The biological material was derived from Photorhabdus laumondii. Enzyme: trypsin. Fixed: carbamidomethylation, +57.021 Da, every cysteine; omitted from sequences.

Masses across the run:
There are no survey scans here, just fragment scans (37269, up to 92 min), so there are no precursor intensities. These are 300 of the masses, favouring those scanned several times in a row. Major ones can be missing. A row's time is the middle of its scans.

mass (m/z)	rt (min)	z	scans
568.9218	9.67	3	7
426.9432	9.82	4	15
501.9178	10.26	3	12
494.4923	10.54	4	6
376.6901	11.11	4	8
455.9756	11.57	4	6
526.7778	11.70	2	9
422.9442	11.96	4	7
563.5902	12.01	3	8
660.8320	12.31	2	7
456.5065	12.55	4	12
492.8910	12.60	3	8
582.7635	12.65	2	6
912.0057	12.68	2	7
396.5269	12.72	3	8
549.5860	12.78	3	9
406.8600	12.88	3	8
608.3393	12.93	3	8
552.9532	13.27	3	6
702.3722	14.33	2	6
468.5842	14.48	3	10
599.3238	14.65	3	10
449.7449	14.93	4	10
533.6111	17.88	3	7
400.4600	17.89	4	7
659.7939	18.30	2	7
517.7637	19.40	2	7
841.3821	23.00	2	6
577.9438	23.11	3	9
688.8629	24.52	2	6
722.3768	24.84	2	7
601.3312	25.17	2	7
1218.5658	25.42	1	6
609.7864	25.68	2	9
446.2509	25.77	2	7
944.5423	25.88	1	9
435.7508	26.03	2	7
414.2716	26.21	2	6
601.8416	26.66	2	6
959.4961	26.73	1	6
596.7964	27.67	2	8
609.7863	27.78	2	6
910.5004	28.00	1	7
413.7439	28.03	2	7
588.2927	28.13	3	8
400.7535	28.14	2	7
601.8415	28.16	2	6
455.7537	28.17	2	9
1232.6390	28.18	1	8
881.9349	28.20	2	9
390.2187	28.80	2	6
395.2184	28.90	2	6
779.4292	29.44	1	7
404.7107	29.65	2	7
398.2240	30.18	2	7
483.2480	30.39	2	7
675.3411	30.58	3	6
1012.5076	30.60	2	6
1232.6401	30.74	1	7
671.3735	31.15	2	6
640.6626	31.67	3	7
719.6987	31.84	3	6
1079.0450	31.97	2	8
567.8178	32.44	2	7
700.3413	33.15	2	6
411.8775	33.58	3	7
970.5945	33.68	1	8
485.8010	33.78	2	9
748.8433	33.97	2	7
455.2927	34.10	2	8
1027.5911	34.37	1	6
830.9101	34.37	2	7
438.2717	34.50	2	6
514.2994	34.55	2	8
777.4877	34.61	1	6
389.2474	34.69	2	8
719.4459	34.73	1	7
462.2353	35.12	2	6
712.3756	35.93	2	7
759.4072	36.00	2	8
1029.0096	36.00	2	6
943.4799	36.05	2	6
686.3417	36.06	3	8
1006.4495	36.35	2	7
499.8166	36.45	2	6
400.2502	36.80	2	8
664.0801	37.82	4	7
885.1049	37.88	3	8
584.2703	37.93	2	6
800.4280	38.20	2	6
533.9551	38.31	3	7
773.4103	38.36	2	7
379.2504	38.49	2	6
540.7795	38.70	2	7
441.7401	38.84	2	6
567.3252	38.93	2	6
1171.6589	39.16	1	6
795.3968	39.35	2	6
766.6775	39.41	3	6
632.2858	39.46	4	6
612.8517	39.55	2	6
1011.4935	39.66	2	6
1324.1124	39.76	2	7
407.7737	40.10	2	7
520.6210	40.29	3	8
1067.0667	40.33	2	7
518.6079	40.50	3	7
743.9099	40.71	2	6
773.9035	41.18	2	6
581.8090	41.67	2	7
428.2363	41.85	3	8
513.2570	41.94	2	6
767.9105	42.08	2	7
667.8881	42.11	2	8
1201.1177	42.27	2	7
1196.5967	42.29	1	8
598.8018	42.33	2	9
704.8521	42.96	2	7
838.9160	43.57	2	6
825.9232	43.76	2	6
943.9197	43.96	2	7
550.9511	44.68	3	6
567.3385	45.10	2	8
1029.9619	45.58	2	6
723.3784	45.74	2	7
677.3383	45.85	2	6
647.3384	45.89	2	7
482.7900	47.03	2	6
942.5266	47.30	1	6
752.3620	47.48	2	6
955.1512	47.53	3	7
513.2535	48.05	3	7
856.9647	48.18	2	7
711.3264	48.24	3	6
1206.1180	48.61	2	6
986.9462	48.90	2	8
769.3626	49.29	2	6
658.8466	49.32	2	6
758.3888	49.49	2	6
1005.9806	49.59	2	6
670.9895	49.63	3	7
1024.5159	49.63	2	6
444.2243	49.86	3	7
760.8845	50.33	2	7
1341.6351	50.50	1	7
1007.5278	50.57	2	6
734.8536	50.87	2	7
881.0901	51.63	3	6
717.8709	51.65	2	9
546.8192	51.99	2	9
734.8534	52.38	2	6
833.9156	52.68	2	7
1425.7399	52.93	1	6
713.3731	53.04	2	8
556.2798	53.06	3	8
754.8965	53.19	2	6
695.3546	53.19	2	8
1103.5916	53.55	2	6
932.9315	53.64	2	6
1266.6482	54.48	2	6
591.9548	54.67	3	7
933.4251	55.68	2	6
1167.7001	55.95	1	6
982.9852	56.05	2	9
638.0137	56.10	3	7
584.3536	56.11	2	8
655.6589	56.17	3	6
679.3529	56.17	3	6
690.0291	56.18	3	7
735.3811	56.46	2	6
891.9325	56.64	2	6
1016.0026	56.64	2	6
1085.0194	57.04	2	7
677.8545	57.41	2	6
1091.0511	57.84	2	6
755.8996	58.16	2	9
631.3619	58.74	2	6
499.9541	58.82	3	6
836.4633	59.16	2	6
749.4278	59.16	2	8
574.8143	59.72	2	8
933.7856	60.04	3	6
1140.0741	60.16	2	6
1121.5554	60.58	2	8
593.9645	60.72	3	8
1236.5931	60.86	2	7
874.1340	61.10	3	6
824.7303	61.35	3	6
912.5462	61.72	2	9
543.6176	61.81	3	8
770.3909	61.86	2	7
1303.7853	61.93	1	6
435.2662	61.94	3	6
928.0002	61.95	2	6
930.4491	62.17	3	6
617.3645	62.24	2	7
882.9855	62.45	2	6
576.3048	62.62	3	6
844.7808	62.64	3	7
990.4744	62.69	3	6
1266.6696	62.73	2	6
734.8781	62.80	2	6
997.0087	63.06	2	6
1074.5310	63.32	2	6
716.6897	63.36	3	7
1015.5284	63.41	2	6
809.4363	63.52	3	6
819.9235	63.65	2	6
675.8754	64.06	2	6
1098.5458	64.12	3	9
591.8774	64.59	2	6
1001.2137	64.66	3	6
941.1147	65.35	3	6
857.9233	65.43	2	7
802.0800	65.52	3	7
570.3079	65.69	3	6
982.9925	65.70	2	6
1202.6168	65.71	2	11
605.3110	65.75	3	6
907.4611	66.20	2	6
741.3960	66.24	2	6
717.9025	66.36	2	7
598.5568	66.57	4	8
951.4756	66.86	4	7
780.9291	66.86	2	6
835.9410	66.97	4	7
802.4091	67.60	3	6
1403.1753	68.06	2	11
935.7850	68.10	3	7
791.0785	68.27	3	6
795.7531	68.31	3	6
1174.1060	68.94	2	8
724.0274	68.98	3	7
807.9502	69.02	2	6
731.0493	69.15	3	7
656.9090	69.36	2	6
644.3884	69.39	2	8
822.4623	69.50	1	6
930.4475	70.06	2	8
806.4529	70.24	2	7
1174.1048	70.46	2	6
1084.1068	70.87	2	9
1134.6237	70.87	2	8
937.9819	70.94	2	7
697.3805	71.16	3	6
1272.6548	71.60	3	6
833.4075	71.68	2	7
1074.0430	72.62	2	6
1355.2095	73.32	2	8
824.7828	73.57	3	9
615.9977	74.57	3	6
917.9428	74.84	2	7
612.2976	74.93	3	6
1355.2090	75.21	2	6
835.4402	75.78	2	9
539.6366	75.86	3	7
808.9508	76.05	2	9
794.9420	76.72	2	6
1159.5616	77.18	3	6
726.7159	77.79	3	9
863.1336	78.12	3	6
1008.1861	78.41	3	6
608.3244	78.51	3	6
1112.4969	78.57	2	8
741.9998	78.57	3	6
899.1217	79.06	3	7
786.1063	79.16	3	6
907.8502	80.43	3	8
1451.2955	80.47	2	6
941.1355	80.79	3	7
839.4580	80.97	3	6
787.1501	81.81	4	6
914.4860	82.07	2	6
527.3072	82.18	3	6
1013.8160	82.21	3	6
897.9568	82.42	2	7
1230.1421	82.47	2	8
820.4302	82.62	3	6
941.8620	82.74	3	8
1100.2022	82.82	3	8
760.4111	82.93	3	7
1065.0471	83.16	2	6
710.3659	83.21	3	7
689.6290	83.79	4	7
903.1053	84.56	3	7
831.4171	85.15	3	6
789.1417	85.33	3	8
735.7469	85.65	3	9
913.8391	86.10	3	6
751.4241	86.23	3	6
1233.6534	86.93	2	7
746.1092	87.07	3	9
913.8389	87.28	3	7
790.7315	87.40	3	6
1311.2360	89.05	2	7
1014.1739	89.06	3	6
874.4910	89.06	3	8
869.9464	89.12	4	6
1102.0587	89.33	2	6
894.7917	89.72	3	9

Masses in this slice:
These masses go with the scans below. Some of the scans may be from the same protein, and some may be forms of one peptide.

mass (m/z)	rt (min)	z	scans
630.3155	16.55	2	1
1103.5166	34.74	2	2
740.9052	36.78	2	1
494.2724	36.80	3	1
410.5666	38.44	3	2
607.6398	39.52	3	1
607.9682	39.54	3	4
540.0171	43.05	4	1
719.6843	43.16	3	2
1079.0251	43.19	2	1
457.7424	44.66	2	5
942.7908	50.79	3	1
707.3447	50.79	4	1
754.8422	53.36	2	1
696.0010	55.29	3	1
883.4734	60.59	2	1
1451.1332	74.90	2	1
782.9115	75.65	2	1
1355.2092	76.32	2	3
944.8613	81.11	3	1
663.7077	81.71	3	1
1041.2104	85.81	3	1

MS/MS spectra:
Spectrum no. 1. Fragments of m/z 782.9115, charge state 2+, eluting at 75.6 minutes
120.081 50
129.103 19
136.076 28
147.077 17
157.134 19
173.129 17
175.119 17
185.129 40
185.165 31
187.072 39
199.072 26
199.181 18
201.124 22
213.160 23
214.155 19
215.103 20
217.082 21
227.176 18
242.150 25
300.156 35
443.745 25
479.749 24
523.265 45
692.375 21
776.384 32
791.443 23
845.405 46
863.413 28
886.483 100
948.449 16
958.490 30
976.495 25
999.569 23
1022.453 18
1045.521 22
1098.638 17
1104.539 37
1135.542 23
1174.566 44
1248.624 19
Identified fragments: b7-H2O (845.41) | b10-H2O (1174.57) | b6 (776.38) | b8-H2O (958.49) | b7 (863.41) | immonium Y (136.08) | b2 (242.15) | b8 (976.50) | b9-H2O (1045.52) | a2 (214.16) | y2 (147.08)
Ranked matches:
1. QIYEELSLSEILAG, probability 0.90
Protein: Flavodoxin (fldA, A0A6L9JK12)

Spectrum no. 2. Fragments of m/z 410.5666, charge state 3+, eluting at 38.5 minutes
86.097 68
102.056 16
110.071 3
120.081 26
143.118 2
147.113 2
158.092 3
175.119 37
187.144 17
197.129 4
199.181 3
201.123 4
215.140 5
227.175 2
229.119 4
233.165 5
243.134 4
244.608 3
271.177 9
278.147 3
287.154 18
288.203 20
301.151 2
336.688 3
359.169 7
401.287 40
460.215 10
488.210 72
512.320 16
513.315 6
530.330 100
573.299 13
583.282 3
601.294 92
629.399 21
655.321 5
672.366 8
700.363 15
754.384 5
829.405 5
Identified fragments: y4 (530.33) | b5 (601.29) | b4 (488.21) | immonium L/I (86.10) | y3 (401.29) | y1 (175.12) | y5 (629.40) | y2 (288.20) | y4-H2O (512.32) | immonium E (102.06) | b6 (700.36) | a5 (573.30) | a4 (460.22) | y2-NH3 (271.18) | a6 (672.37) | b3 (359.17) | y4-H2O M+1 (513.32) | b7 (829.41) | internal EL-CO (215.14) | internal VE-CO (201.12) | internal VE (229.12) | internal EL (243.13) | internal LI-CO (199.18) | b5-H2O (583.28) | b4^2+ (244.61) | y1-NH3 (158.09) | b5^2+ (301.15) | internal LI (227.18)
Ranked matches:
1. SRDELVELIR, probability 0.99
Protein: Magnesium and cobalt efflux protein CorC (corC, A0A6L9JP74)

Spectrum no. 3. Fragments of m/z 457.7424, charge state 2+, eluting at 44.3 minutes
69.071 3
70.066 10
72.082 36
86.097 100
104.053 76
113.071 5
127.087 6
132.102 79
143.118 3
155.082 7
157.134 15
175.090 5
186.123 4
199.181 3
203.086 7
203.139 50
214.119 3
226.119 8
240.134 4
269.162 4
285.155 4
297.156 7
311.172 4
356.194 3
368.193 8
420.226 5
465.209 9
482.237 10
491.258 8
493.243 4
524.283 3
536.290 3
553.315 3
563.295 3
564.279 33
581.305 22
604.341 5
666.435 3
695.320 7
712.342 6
Identified fragments: immonium L/I (86.10) | y1 (132.10) | immonium M (104.05) | y2 (203.14) | immonium V (72.08) | b7-NH3 (564.28) | b7 (581.31) | b6 (482.24) | immonium P (70.07) | b6-NH3 (465.21) | b5 (368.19) | b3 (226.12) | internal MA (203.09) | b4 (297.16) | b8-NH3 (695.32) | b2 (155.08) | a2 (127.09) | b8 (712.34) | internal MA-CO (175.09) | internal PAA (240.13) | a4 (269.16) | internal PAAA (311.17) | internal NV-CO (186.12) | internal ANV (285.16) | internal AANV (356.19) | internal NV (214.12) | b7-H2O (563.30) | a7 (553.32) | internal PAAANV (524.28)
Ranked matches:
1. GPAAANVMAI, probability 0.99
Protein: Transcription antiterminator/RNA stability regulator CspE (cspE, A0A6L9JUJ7)

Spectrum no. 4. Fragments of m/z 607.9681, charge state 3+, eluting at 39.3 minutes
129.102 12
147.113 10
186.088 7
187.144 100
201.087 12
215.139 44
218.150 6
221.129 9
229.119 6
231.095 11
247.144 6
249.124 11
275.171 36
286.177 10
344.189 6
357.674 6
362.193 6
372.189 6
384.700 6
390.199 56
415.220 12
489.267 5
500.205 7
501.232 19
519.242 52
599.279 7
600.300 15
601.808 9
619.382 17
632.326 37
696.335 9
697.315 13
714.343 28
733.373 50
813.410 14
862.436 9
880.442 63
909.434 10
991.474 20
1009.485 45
Identified fragments: a2 (187.14) | y8 (880.44) | y4 (390.20) | y5 (519.24) | y7 (733.37) | y9 (1009.49) | b2 (215.14) | y6 (632.33) | y3 (275.17) | b7 (714.34) | y9-H2O (991.47) | y5-H2O (501.23) | b6 (600.30) | b8 (813.41) | b7-NH3 (697.32) | y1-H2O (129.10) | internal AE (201.09) | b4 (415.22) | internal FT (249.12) | b3 (286.18) | y1 (147.11) | b7-H2O (696.34) | y8-H2O (862.44) | internal FT-CO (221.13) | internal GQ (186.09) | y4-H2O (372.19) | y2 (218.15) | internal VE (229.12)
Ranked matches:
1. TLAEGQNVEFTIEN(deam)GAK, probability 0.99
Protein: Transcription antiterminator/RNA stability regulator CspE (cspE, A0A6L9JUJ7)

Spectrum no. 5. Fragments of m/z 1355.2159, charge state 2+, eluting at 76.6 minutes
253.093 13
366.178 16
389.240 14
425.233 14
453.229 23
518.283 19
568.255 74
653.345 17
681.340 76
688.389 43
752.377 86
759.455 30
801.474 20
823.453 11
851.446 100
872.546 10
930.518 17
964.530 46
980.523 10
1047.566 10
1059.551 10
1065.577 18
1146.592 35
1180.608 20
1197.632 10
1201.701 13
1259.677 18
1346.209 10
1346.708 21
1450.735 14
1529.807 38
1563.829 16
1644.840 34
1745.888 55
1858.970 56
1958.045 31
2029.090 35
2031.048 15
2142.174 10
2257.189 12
Identified fragments: none
Ranked matches: no peptide assigned

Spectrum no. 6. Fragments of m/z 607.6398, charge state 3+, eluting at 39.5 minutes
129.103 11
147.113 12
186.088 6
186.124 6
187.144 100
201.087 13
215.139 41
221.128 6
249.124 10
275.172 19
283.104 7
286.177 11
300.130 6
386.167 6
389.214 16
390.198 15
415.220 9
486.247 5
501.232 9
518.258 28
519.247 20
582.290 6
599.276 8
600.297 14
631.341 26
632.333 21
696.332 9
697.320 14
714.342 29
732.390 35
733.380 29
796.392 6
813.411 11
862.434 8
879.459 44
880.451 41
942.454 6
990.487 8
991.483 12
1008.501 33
Against scan 4, the neutral mass is about 0.98 Da lighter. Recurring here: that scan's b2, b3, b4, b6, b7, b8, y1 and y3. Moved by the same mass: that scan's y4 to 389.21, y5 to 518.26, y6 to 631.34, y7 to 732.39, y8 to 879.46.
Identified fragments: a2 (187.14) | y8 (879.46) | b2 (215.14) | y8 M+1 (880.45) | y7 (732.39) | y9 (1008.50) | b7 (714.34) | y5 (518.26) | y6 (631.34) | y3 (275.17) | y4 (389.21) | b6 (600.30) | b7-NH3 (697.32) | internal AE (201.09) | y1 (147.11) | y9-NH3 (991.48) | b8 (813.41) | y1-H2O (129.10) | b3 (286.18) | internal FT (249.12) | b7-H2O (696.33) | b4 (415.22) | y5-NH3 (501.23) | y9-H2O (990.49) | y8-NH3 (862.43) | internal FT-CO (221.13) | internal GQN (300.13) | b6-H2O (582.29) | internal GQ (186.09) | internal AEGQ (386.17) | b9 (942.45) | b8-NH3 (796.39)
Ranked matches:
1. TLAEGQNVEFTIENGAK, probability 0.99
Protein: Transcription antiterminator/RNA stability regulator CspE (cspE, A0A6L9JUJ7)

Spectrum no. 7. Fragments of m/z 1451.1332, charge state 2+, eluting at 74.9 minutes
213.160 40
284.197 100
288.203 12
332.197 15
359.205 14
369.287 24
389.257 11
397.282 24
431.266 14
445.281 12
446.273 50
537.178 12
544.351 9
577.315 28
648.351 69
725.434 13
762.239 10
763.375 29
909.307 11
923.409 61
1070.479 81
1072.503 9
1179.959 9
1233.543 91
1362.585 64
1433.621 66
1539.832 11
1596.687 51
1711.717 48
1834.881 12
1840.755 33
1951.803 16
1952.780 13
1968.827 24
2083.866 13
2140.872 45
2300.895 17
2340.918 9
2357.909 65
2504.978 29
Identified fragments: b3 (284.20) | y10 (1233.54) | y9 (1070.48) | y6 (648.35) | y12 (1433.62) | y20 (2357.91) | y11 (1362.59) | y8 (923.41) | y13 (1596.69) | y4 (446.27) | y14 (1711.72) | y18 (2140.87) | b2 (213.16) | y15 (1840.76) | y21 (2504.98) | y7 (763.38) | y5 (577.32) | b4 (397.28) | y16 (1968.83) | a4 (369.29) | y19 (2300.90) | y16-NH3 (1951.80) | internal ALF (332.20) | internal VALF (431.27) | y16-NH3 M+1 (1952.78) | y2 (288.20) | b5 (544.35)
Ranked matches:
1. LVALFGCGDQEDYAEYFCDAMGTIR, probability 0.99
Protein: Flavodoxin (fldA, A0A6L9JK12)

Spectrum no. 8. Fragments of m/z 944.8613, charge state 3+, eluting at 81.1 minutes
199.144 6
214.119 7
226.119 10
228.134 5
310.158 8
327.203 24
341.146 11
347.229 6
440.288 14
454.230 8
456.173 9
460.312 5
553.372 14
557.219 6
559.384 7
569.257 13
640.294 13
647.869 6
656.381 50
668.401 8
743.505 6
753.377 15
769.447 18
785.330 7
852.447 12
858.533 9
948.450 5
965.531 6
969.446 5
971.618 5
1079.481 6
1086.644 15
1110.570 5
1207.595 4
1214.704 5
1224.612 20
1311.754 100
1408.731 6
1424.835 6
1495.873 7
Identified fragments: y12 (1311.75) | y12^2+ (656.38) | b3 (327.20) | b11 (1224.61) | b7 (769.45) | y10 (1086.64) | b4 (440.29) | b5 (553.37) | internal PDENI (569.26) | internal PDENIA (640.29) | internal PQD (341.15) | internal PQ (226.12) | internal PDEN (456.17) | y8 (858.53) | b6 (668.40) | internal IPQD (454.23) | y5 (559.38) | y14 (1495.87) | b13 (1408.73) | y12-NH3^2+ (647.87) | b2 (199.14) | y3 (347.23) | y7 (743.51) | y13 (1424.84) | y9 (971.62) | y11 (1214.70) | y4 (460.31) | internal VQ (228.13) | b10 (1110.57) | b11-NH3 (1207.60)
Ranked matches:
1. VVQLLDTPDENIAIPQDIDAIVISLK, probability 0.99
Protein: 3-oxo-tetronate kinase (GPY51_17395, A0A6L9JS86)

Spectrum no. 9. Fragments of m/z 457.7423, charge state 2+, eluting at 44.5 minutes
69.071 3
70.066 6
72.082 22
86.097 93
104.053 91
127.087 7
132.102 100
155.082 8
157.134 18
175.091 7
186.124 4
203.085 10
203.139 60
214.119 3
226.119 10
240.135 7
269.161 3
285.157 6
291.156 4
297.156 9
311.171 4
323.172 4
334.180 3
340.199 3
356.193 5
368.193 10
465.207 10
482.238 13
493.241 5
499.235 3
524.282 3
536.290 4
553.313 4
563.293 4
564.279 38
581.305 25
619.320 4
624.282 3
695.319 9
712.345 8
The same precursor as scan 3 and at about the same time. The peaks in common include scan 3's b3, b4, b5, b6, b7, b8, y1 and y2.
Identified fragments: y1 (132.10) | immonium L/I (86.10) | immonium M (104.05) | y2 (203.14) | b7-NH3 (564.28) | b7 (581.31) | immonium V (72.08) | b6 (482.24) | b6-NH3 (465.21) | internal MA (203.09) | b3 (226.12) | b5 (368.19) | b8-NH3 (695.32) | b4 (297.16) | b8 (712.35) | b2 (155.08) | internal MA-CO (175.09) | internal PAA (240.14) | a2 (127.09) | immonium P (70.07) | internal ANV (285.16) | internal AANV (356.19) | internal NV-CO (186.12) | a7 (553.31) | internal PAAA (311.17) | b7-H2O (563.29) | a5 (340.20) | y3 (334.18) | a4 (269.16) | internal NV (214.12) | internal PAAANV (524.28)
Ranked matches:
1. GPAAANVMAI, probability 0.99
Protein: Transcription antiterminator/RNA stability regulator CspE (cspE, A0A6L9JUJ7)

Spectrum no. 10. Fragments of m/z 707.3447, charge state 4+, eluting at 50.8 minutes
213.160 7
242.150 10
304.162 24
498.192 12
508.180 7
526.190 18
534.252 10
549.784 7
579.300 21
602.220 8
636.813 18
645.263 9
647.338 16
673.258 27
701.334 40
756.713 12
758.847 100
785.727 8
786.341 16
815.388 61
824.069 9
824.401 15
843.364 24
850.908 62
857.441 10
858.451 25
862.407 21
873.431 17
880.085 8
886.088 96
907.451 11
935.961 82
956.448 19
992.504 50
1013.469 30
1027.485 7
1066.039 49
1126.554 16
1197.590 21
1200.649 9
Identified fragments: y12^2+ (758.85) | y23^3+ (886.09) | y16^2+ (935.96) | y14^2+ (850.91) | y13^2+ (815.39) | y17^2+ (992.50) | y18^2+ (1066.04) | y11^2+ (701.33) | b10 (1013.47) | y2 (304.16) | b8 (843.36) | y9^2+ (579.30) | y22^3+ (862.41) | b12 (1197.59) | b9 (956.45) | y10^2+ (636.81) | y7 (873.43) | b11 (1126.55) | y5 (647.34) | y21^3+ M+1 (824.40) | y19^3+ (756.71) | y15^2+ (907.45) | y4 (534.25) | b3 (242.15) | y21^3+ (824.07) | y20^3+ (785.73)
Ranked matches:
1. GLADDSHFIGLAIDEDRQPELTEER, probability 0.99
Protein: Flavodoxin (fldA, A0A6L9JK12)

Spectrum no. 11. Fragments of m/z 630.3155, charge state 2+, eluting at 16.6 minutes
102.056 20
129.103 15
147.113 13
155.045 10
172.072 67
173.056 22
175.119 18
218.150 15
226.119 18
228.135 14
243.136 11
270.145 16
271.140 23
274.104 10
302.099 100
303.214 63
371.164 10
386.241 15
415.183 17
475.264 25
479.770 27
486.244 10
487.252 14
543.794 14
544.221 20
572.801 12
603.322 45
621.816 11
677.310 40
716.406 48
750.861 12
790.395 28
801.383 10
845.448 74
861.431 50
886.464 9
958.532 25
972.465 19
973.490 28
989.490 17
Identified fragments: b3 (302.10) | y7 (845.45) | y2 (303.21) | y6 (716.41) | y5 (603.32) | y8^2+ (479.77) | y8 (958.53) | y4 (475.26) | b2 (173.06) | immonium E (102.06) | b5 (544.22) | y1 (175.12) | b4 (415.18) | y10^2+ (572.80) | internal EI (243.14) | a3 (274.10) | b2-H2O (155.05)
Ranked matches:
1. DGEIEIQGDKR, probability 0.99
Protein: Uncharacterized protein YciH (yciH, A0A6L9JT52)

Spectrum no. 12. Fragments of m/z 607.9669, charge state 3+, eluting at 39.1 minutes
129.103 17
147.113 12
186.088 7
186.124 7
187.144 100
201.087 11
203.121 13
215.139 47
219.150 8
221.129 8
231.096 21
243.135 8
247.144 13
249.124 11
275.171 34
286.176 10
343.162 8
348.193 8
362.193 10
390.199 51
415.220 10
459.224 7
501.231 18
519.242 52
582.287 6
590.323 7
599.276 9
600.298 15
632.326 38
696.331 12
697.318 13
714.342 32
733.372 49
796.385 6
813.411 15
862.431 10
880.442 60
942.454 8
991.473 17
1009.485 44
Same precursor as scan 4 and at about the same time. Shared peaks include scan 4's y1, y3, y4, y5, y6, y7, y8 and y9.
Identified fragments: a2 (187.14) | y8 (880.44) | y5 (519.24) | y4 (390.20) | y7 (733.37) | b2 (215.14) | y9 (1009.49) | y6 (632.33) | y3 (275.17) | b7 (714.34) | y5-H2O (501.23) | y1-H2O (129.10) | y9-H2O (991.47) | b6 (600.30) | b8 (813.41) | b7-NH3 (697.32) | y1 (147.11) | b7-H2O (696.33) | internal AE (201.09) | internal FT (249.12) | b3 (286.18) | y8-H2O (862.43) | b4 (415.22) | internal FT-CO (221.13) | internal NVE (343.16) | internal IE (243.14) | b9 (942.45) | internal GQ (186.09) | b6-H2O (582.29) | b8-NH3 (796.39)
Ranked matches:
1. TLAEGQNVEFTIEN(deam)GAK, probability 0.99
Protein: Transcription antiterminator/RNA stability regulator CspE (cspE, A0A6L9JUJ7)

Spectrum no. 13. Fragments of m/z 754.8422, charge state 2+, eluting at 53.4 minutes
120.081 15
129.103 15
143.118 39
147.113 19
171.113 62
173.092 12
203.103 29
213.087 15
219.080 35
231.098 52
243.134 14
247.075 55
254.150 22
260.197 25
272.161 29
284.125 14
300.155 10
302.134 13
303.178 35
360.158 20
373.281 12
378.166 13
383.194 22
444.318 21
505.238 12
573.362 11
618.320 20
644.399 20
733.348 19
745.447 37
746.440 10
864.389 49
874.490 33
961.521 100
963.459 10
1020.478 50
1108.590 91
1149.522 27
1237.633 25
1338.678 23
Identified fragments: b2 (247.08) | y9 (1020.48) | y7 (864.39) | y2 (303.18) | a2 (219.08) | y10 (1149.52) | b3 (360.16) | y5 (618.32) | y6 (733.35) | y4 (505.24) | internal LEG (300.16) | y8 (963.46)
Ranked matches:
1. DMLEGVMDISDQR, probability 0.99
Protein: Magnesium and cobalt efflux protein CorC (corC, A0A6L9JP74)
Probable co-eluting peptide: VATEFSETAEAILK [z=2] - y1 (147.11) | b2 (171.11) | y2 (260.20) | b3 (272.16) | y3 (373.28) | y4 (444.32) | y5 (573.36) | y6 (644.40) | y7 (745.45) | y8 (874.49) | y9 (961.52) | y10 (1108.59) | y11 (1237.63) | y12 (1338.68)

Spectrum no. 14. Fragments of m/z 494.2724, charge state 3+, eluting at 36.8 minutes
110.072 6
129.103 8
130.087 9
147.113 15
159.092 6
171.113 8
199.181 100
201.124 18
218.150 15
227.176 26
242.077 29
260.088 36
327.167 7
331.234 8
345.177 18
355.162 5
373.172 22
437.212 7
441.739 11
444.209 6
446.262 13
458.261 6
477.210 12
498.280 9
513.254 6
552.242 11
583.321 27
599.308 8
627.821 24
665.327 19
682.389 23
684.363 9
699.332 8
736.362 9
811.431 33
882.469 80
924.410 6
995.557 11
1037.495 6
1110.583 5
Identified fragments: a2 (199.18) | y8 (882.47) | internal GSD (260.09) | y7 (811.43) | internal GSD-H2O (242.08) | y5 (583.32) | b2 (227.18) | y12^2+ (627.82) | y6 (682.39) | internal LGSD (373.17) | y2-NH3 (201.12) | y1 (147.11) | y2 (218.15) | y4 (446.26) | y8^2+ (441.74) | y9 (995.56) | y9^2+ (498.28) | y1-NH3 (130.09) | y13^2+ (684.36) | y1-H2O (129.10) | y3 (331.23) | internal LG (171.11) | y11^2+ (599.31) | internal AEVH (437.21) | immonium H (110.07) | y10 (1110.58)
Ranked matches:
1. ILGSDIAEVHDIAK, probability 0.99
Protein: Flavodoxin (fldA, A0A6L9JK12)

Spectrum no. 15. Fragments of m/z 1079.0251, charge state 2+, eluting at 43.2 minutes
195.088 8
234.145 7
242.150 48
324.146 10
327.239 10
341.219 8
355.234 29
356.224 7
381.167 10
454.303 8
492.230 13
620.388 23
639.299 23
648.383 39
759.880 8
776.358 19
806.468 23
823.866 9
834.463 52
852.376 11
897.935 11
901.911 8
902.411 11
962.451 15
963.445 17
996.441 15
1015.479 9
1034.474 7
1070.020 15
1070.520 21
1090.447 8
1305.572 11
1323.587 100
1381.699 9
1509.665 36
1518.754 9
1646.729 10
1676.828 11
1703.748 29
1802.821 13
Identified fragments: y11 (1323.59) | b8 (834.46) | b3 (242.15) | b7 (648.38) | y12 (1509.67) | b4 (355.23) | y14 (1703.75) | a7 (620.39) | y5 (639.30) | a8 (806.47) | parent-NH3^2+ (1070.52) | y6 (776.36) | b17^2+ (962.45) | y8 (996.44) | parent-H2O^2+ (1070.02) | y4 (492.23) | y15 (1802.82) | b16^2+ (897.94) | y14^2+ (852.38) | y15^2+ M+1 (902.41) | y11-H2O (1305.57) | y13 (1646.73) | internal GHW (381.17) | a4 (327.24) | internal HW (324.15) | b13 (1381.70) | y13^2+ (823.87) | b14 (1518.75) | b14^2+ (759.88) | y15^2+ (901.91) | internal GH (195.09) | b5 (454.30) | y2 (234.15)
Ranked matches:
1. GAIIVGHWPTEGYHFEESK, probability 0.99
Protein: Flavodoxin (fldA, A0A6L9JK12)

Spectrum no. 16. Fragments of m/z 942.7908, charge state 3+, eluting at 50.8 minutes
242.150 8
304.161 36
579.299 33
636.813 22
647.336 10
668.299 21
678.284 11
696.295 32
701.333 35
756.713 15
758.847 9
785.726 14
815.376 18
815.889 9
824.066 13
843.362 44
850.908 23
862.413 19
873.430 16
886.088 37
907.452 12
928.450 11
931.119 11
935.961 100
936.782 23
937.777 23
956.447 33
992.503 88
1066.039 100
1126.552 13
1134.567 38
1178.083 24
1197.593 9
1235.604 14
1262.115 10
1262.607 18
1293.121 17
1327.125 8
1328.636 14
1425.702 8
Same neutral mass as scan 10, at another charge and at about the same time. Recurring here: scan 10's y12^2+, y14^2+, y15^2+, y16^2+, y17^2+, y18^2+, y22^3+ and y23^3+.
Identified fragments: y16^2+ (935.96) | y18^2+ (1066.04) | y17^2+ (992.50) | b8 (843.36) | y19^2+ (1134.57) | y23^3+ (886.09) | y2 (304.16) | y11^2+ (701.33) | b9 (956.45) | y9^2+ (579.30) | b7 (696.30) | y20^2+ (1178.08) | y14^2+ (850.91) | parent-H2O^3+ (936.78) | y10^2+ (636.81) | a7 (668.30) | y22^3+ (862.41) | b23^2+ M+1 (1262.61) | a8 (815.38) | y22^2+ (1293.12) | y7 (873.43) | y23^2+ (1328.64) | y21^2+ (1235.60) | b11 (1126.55) | y15^2+ (907.45) | b7-H2O (678.28) | a9 (928.45) | y5 (647.34) | b23^2+ (1262.12) | b12 (1197.59) | y12^2+ (758.85) | b14 (1425.70) | b3 (242.15)
Ranked matches:
1. GLADDSHFIGLAIDEDRQPELTEER, probability 0.99
Protein: Flavodoxin (fldA, A0A6L9JK12)

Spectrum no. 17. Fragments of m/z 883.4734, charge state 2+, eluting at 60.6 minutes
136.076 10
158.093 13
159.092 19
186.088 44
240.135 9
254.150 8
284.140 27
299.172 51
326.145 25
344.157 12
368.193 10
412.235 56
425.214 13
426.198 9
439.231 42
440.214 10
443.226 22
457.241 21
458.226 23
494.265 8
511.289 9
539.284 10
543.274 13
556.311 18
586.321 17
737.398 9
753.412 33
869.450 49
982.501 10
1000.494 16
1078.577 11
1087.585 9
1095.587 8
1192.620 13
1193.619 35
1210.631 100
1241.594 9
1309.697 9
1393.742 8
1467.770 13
Identified fragments: y10 (1210.63) | internal PWK (412.24) | b3 (299.17) | y7 (869.45) | b2 (186.09) | b5-H2O (439.23) | internal PIMPWK (753.41) | internal PW (284.14) | y4 (458.23) | b5 (457.24) | immonium W (159.09) | b6 (556.31) | y5 (586.32) | y8 (1000.49) | y10-H2O (1192.62) | internal MPWK (543.27) | y13 (1467.77) | a2 (158.09) | b4-H2O (368.19) | b6-NH3 (539.28) | b5-NH3 (440.21) | y11 (1309.70) | internal PWKPVE (737.40)
Ranked matches:
1. NAISAVPIMPWKPVEN, probability 0.99
Protein: Protein CreA (creA, A0A6L9JSF6)

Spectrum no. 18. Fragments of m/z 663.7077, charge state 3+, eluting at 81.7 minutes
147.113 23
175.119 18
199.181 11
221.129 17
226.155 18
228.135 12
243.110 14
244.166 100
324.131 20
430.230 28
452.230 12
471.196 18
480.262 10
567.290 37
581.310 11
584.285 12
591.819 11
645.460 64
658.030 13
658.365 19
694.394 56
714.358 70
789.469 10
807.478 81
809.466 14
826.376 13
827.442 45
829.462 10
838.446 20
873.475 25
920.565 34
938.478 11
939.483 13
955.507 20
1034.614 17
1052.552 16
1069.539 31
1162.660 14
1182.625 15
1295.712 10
Identified fragments: y2 (244.17) | b7 (807.48) | y6 (714.36) | b6 (694.39) | y7 (827.44) | y5 (567.29) | b8 (920.57) | y9 (1069.54) | y4 (430.23) | b15^2+ (873.48) | y1 (147.11) | y8 (955.51) | internal HGE (324.13) | parent-NH3^3+ M+1 (658.37) | internal FHGE (471.20) | y2-H2O (226.16) | b9 (1034.61) | y10 (1182.63) | internal NQ (243.11) | b10 (1162.66) | y8-NH3 M+1 (939.48) | parent-NH3^3+ (658.03) | internal LN (228.14) | y8-NH3 (938.48) | b5 (581.31) | y10^2+ (591.82) | y11 (1295.71) | b7-H2O (789.47) | b4 (480.26)
Ranked matches:
1. KGFFTLLLNQLFHGEPK, probability 0.90
Protein: Magnesium and cobalt efflux protein CorC (corC, A0A6L9JP74)

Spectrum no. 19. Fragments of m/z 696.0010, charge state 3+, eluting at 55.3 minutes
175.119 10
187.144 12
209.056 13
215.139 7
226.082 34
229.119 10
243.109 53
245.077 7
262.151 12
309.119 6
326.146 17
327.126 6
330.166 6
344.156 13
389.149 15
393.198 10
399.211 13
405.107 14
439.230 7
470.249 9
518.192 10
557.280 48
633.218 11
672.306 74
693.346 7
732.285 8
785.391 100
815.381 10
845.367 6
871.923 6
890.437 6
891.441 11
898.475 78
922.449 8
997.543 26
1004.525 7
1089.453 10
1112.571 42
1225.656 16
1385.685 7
Identified fragments: y7 (785.39) | y8 (898.48) | y6 (672.31) | b2 (243.11) | y5 (557.28) | y10 (1112.57) | b2-NH3 (226.08) | y9 (997.54) | b3-H2O (326.15) | y11 (1225.66) | internal CLD (389.15) | internal DEC (405.11) | b3 (344.16) | y3 (399.21) | internal TL-CO (187.14) | y2 (262.15) | y14^2+ (815.38) | y7^2+ (393.20) | internal LD (229.12) | b9 (1089.45) | internal LDEC (518.19) | y1 (175.12) | y4 (470.25) | y16^2+ (922.45) | b4-H2O (439.23) | y12 (1385.69) | internal DE (245.08) | y12^2+ (693.35) | internal TL (215.14) | y15^2+ (871.92) | internal TLD (330.17) | b3-NH3 (327.13)
Ranked matches:
1. NQTLDECLDVIIDSAHSR, probability 0.99
Protein: Magnesium and cobalt efflux protein CorC (corC, A0A6L9JP74)

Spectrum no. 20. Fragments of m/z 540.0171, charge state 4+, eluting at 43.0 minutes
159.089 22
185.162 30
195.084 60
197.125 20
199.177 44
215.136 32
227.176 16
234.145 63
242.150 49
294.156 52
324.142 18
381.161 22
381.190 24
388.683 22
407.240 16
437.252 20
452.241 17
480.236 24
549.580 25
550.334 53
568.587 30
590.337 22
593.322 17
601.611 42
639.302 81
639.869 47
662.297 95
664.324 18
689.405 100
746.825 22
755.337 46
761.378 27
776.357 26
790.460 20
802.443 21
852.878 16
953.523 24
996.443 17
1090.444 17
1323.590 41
The same neutral mass as scan 15, at another charge and at about the same time. The peaks in common include scan 15's b3, y2, y5, y6, y8 and y11.
Identified fragments: y11^2+ (662.30) | y5 (639.30) | y2 (234.15) | internal GH (195.08) | internal VGH (294.16) | b3 (242.15) | y12^2+ (755.34) | internal II-CO (199.18) | y15^3+ (601.61) | y11 (1323.59) | y14^3+ (568.59) | y6 (776.36) | y13^3+ (549.58) | internal VGHW (480.24) | y12-NH3^2+ (746.83) | y6^2+ (388.68) | internal GHW (381.16) | internal HW (324.14) | y8 (996.44) | internal IVGH (407.24) | internal II (227.18)
Ranked matches:
1. GAIIVGHWPTEGYHFEESK, probability 0.99
Protein: Flavodoxin (fldA, A0A6L9JK12)

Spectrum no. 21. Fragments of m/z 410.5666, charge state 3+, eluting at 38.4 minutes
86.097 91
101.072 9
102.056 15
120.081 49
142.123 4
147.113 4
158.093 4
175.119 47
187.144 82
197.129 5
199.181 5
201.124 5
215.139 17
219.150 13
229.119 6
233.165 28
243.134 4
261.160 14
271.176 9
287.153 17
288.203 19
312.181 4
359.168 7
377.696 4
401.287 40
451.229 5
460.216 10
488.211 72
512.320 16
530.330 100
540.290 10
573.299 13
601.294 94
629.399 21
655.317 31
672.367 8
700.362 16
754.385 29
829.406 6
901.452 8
Same precursor as scan 2 and at about the same time. The peaks in common include scan 2's b5, b6, b7, y1, y2, y3, y4 and y5.
Identified fragments: y4 (530.33) | b5 (601.29) | immonium L/I (86.10) | b4 (488.21) | y1 (175.12) | y3 (401.29) | y5 (629.40) | y2 (288.20) | internal EL-CO (215.14) | b6 (700.36) | y4-H2O (512.32) | immonium E (102.06) | a5 (573.30) | a4 (460.22) | y2-NH3 (271.18) | a6 (672.37) | b3 (359.17) | internal VE (229.12) | b7 (829.41) | internal VE-CO (201.12) | internal EL (243.13) | y1-NH3 (158.09)
Ranked matches:
1. SRDELVELIR, probability 0.99
Protein: Magnesium and cobalt efflux protein CorC (corC, A0A6L9JP74)

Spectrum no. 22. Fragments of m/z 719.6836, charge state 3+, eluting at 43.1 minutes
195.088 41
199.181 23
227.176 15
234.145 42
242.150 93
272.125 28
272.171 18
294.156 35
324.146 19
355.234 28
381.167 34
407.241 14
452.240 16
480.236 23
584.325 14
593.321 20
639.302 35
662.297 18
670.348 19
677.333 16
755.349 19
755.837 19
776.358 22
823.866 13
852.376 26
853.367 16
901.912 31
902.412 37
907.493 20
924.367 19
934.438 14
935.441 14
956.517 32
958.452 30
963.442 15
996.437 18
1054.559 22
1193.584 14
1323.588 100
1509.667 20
The same neutral mass as scan 15, at another charge and at about the same time. Recurring here: scan 15's y5, y6, y8, y11, y12, y13^2+, y14^2+ and y15^2+.
Identified fragments: y11 (1323.59) | b3 (242.15) | y2 (234.15) | internal GH (195.09) | y15^2+ M+1 (902.41) | internal VGH (294.16) | y5 (639.30) | internal GHW (381.17) | y15^2+ (901.91) | y16^2+ (958.45) | b4 (355.23) | y14^2+ (852.38) | internal II-CO (199.18) | internal VGHW (480.24) | y6 (776.36) | y12 (1509.67) | internal HW (324.15) | y11^2+ (662.30) | y8 (996.44) | internal II (227.18) | internal IVGH (407.24) | y13^2+ (823.87)
Ranked matches:
1. GAIIVGHWPTEGYHFEESK, probability 0.99
Protein: Flavodoxin (fldA, A0A6L9JK12)
Probable co-eluting peptide: VGDLFDKEAFAVK [z=2] - b3 (272.13) | y8 (907.49) | y9 (1054.56) | b11 (1193.58)

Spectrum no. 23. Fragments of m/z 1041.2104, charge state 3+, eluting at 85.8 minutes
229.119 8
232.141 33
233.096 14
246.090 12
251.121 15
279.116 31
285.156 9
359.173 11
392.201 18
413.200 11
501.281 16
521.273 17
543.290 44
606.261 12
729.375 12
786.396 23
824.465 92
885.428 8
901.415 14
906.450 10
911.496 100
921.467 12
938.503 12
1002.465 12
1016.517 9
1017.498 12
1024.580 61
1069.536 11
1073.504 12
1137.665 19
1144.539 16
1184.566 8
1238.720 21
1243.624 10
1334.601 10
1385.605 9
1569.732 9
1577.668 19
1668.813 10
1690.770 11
Identified fragments: y9 (911.50) | y8 (824.47) | y10 (1024.58) | y5 (543.29) | y2 (232.14) | y12 (1238.72) | y11 (1137.67) | b6-NH3 (521.27) | b10 (938.50) | b10-NH3 (921.47) | internal PVTD (413.20) | b11 (1069.54) | b3 (285.16) | internal DI (229.12) | b12 (1184.57)
Ranked matches:
1. GNIGPVTDALMDELQTDITLISPALPVN(deam)GR, probability 0.85
Protein: 3-oxo-tetronate kinase (GPY51_17395, A0A6L9JS86)

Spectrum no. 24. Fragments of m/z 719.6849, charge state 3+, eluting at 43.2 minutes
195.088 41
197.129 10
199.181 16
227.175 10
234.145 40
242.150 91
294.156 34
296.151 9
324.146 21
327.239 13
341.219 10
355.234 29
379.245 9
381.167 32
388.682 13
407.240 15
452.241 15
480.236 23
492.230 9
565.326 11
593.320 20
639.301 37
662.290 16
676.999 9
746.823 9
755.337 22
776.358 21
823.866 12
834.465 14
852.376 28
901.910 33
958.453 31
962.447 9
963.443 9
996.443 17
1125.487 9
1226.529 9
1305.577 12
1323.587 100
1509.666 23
Same neutral mass as scan 15, in a different charge state and at about the same time. Recurring here: that scan's y5, y6, y8, y11, y12, y13^2+, y14^2+ and y15^2+.
Identified fragments: y11 (1323.59) | b3 (242.15) | internal GH (195.09) | y2 (234.15) | y5 (639.30) | internal VGH (294.16) | y15^2+ (901.91) | internal GHW (381.17) | y16^2+ (958.45) | b4 (355.23) | y14^2+ (852.38) | internal VGHW (480.24) | y12 (1509.67) | y12^2+ (755.34) | internal HW (324.15) | y6 (776.36) | y8 (996.44) | internal II-CO (199.18) | y11^2+ (662.29) | internal IVGH (407.24) | b8 (834.47) | y6^2+ (388.68) | a4 (327.24) | y13^2+ (823.87) | y11-H2O (1305.58) | internal II (227.18) | y17^3+ (677.00) | internal HW-CO (296.15) | y10 (1226.53) | y12-NH3^2+ (746.82) | y9 (1125.49) | y4 (492.23) | b17^2+ (962.45)
Ranked matches:
1. GAIIVGHWPTEGYHFEESK, probability 0.99
Protein: Flavodoxin (fldA, A0A6L9JK12)

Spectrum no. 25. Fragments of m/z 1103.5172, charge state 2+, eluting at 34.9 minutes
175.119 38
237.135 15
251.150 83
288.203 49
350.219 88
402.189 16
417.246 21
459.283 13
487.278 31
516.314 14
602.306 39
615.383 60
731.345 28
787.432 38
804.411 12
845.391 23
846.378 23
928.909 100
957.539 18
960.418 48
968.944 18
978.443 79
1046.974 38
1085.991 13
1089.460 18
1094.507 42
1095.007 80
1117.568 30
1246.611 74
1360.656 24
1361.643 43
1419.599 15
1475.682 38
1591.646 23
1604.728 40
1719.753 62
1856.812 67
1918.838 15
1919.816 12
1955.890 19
Identified fragments: b3 (350.22) | b2 (251.15) | parent-NH3^2+ M+1 (1095.01) | y11 (1246.61) | y5 (615.38) | y2 (288.20) | y12 M+1 (1361.64) | parent-NH3^2+ (1094.51) | b5 (602.31) | y7 (787.43) | y1 (175.12) | b4 (487.28) | y10 (1117.57) | b6 (731.35) | y12 (1360.66) | b7 (845.39) | y3 (417.25) | y17-H2O^2+ (968.94) | y9 (957.54) | internal HV (237.14) | y4 (516.31) | a4 (459.28)
Ranked matches:
1. LHVHDENNECGIGDVVEIR isolated at M+1, probability 0.90
Protein: Small ribosomal subunit protein uS17 (rpsQ, Q7MYG0)

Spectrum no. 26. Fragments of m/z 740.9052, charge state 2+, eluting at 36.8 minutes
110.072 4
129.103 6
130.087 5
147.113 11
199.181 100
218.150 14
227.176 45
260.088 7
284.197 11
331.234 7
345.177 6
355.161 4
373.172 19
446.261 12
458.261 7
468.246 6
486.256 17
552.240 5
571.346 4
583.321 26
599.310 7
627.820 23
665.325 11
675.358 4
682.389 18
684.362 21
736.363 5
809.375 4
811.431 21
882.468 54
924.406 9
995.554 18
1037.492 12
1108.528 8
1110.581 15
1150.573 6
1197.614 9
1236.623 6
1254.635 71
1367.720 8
The same neutral mass as scan 14, in a different charge state and at about the same time. Recurring here: that scan's y6, y7, y8, y9, y10, y11^2+, y12^2+ and y13^2+.
Identified fragments: a2 (199.18) | y12 (1254.64) | y8 (882.47) | b2 (227.18) | y5 (583.32) | y12^2+ (627.82) | y13^2+ (684.36) | y7 (811.43) | internal LGSD (373.17) | y6 (682.39) | y9 (995.55) | b5 (486.26) | y10 (1110.58) | y2 (218.15) | y4 (446.26) | y1 (147.11) | b3 (284.20) | y11 (1197.61) | y13 (1367.72) | y3 (331.23) | a5 (458.26) | y11^2+ (599.31) | internal GSD (260.09) | y1-H2O (129.10) | y12-H2O (1236.62) | b5-H2O (468.25) | b11 (1150.57) | y1-NH3 (130.09) | immonium H (110.07) | y13-H2O^2+ (675.36)
Ranked matches:
1. ILGSDIAEVHDIAK, probability 0.99
Protein: Flavodoxin (fldA, A0A6L9JK12)

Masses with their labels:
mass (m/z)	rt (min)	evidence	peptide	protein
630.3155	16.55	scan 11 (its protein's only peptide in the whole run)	DGEIEIQGDKR	yciH (rests on one peptide)
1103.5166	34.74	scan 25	LHVHDENNECGIGDVVEIR isolated at M+1	rpsQ
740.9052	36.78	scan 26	ILGSDIAEVHDIAK	fldA
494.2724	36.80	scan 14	ILGSDIAEVHDIAK	fldA
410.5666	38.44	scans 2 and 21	SRDELVELIR	corC
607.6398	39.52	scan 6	TLAEGQNVEFTIENGAK	cspE
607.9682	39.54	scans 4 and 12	TLAEGQNVEFTIEN(deam)GAK	cspE
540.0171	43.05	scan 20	GAIIVGHWPTEGYHFEESK	fldA
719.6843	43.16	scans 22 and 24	GAIIVGHWPTEGYHFEESK	fldA
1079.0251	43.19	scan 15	GAIIVGHWPTEGYHFEESK	fldA
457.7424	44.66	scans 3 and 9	GPAAANVMAI	cspE
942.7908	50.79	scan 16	GLADDSHFIGLAIDEDRQPELTEER	fldA
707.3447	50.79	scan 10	GLADDSHFIGLAIDEDRQPELTEER	fldA
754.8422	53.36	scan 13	DMLEGVMDISDQR	corC
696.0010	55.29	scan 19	NQTLDECLDVIIDSAHSR	corC
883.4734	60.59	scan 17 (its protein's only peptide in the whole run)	NAISAVPIMPWKPVEN	creA (rests on one peptide)
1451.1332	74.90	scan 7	LVALFGCGDQEDYAEYFCDAMGTIR	fldA
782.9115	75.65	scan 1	QIYEELSLSEILAG	fldA
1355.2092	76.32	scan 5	unassigned	-
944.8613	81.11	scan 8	VVQLLDTPDENIAIPQDIDAIVISLK	3-oxo-tetronate kinase (A0A6L9JS86)
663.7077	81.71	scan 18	KGFFTLLLNQLFHGEPK	corC
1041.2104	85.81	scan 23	GNIGPVTDALMDELQTDITLISPALPVN(deam)GR	3-oxo-tetronate kinase (A0A6L9JS86)

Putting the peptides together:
- Scans 1, 7, 10, 14, 15, 16, 20, 22, 24 and 26: 5 peptides of Flavodoxin (fldA, A0A6L9JK12). These scans cover residues 25-38, 82-106, 113-156 and 163-176 of its 176 residues.
- Scans 2, 13, 18, 19 and 21: 4 peptides of Magnesium and cobalt efflux protein CorC (corC, A0A6L9JP74). These scans cover residues 16-42, 56-68 and 85-102 of its 293 residues.
- Scans 3, 4, 6, 9 and 12: 2 peptides of Transcription antiterminator/RNA stability regulator CspE (cspE, A0A6L9JUJ7). These scans cover residues 44-70 of its 70 residues.
- Scans 8 and 23: 2 peptides of 3-oxo-tetronate kinase (GPY51_17395, A0A6L9JS86). These scans cover residues 29-54 and 97-126 of its 425 residues.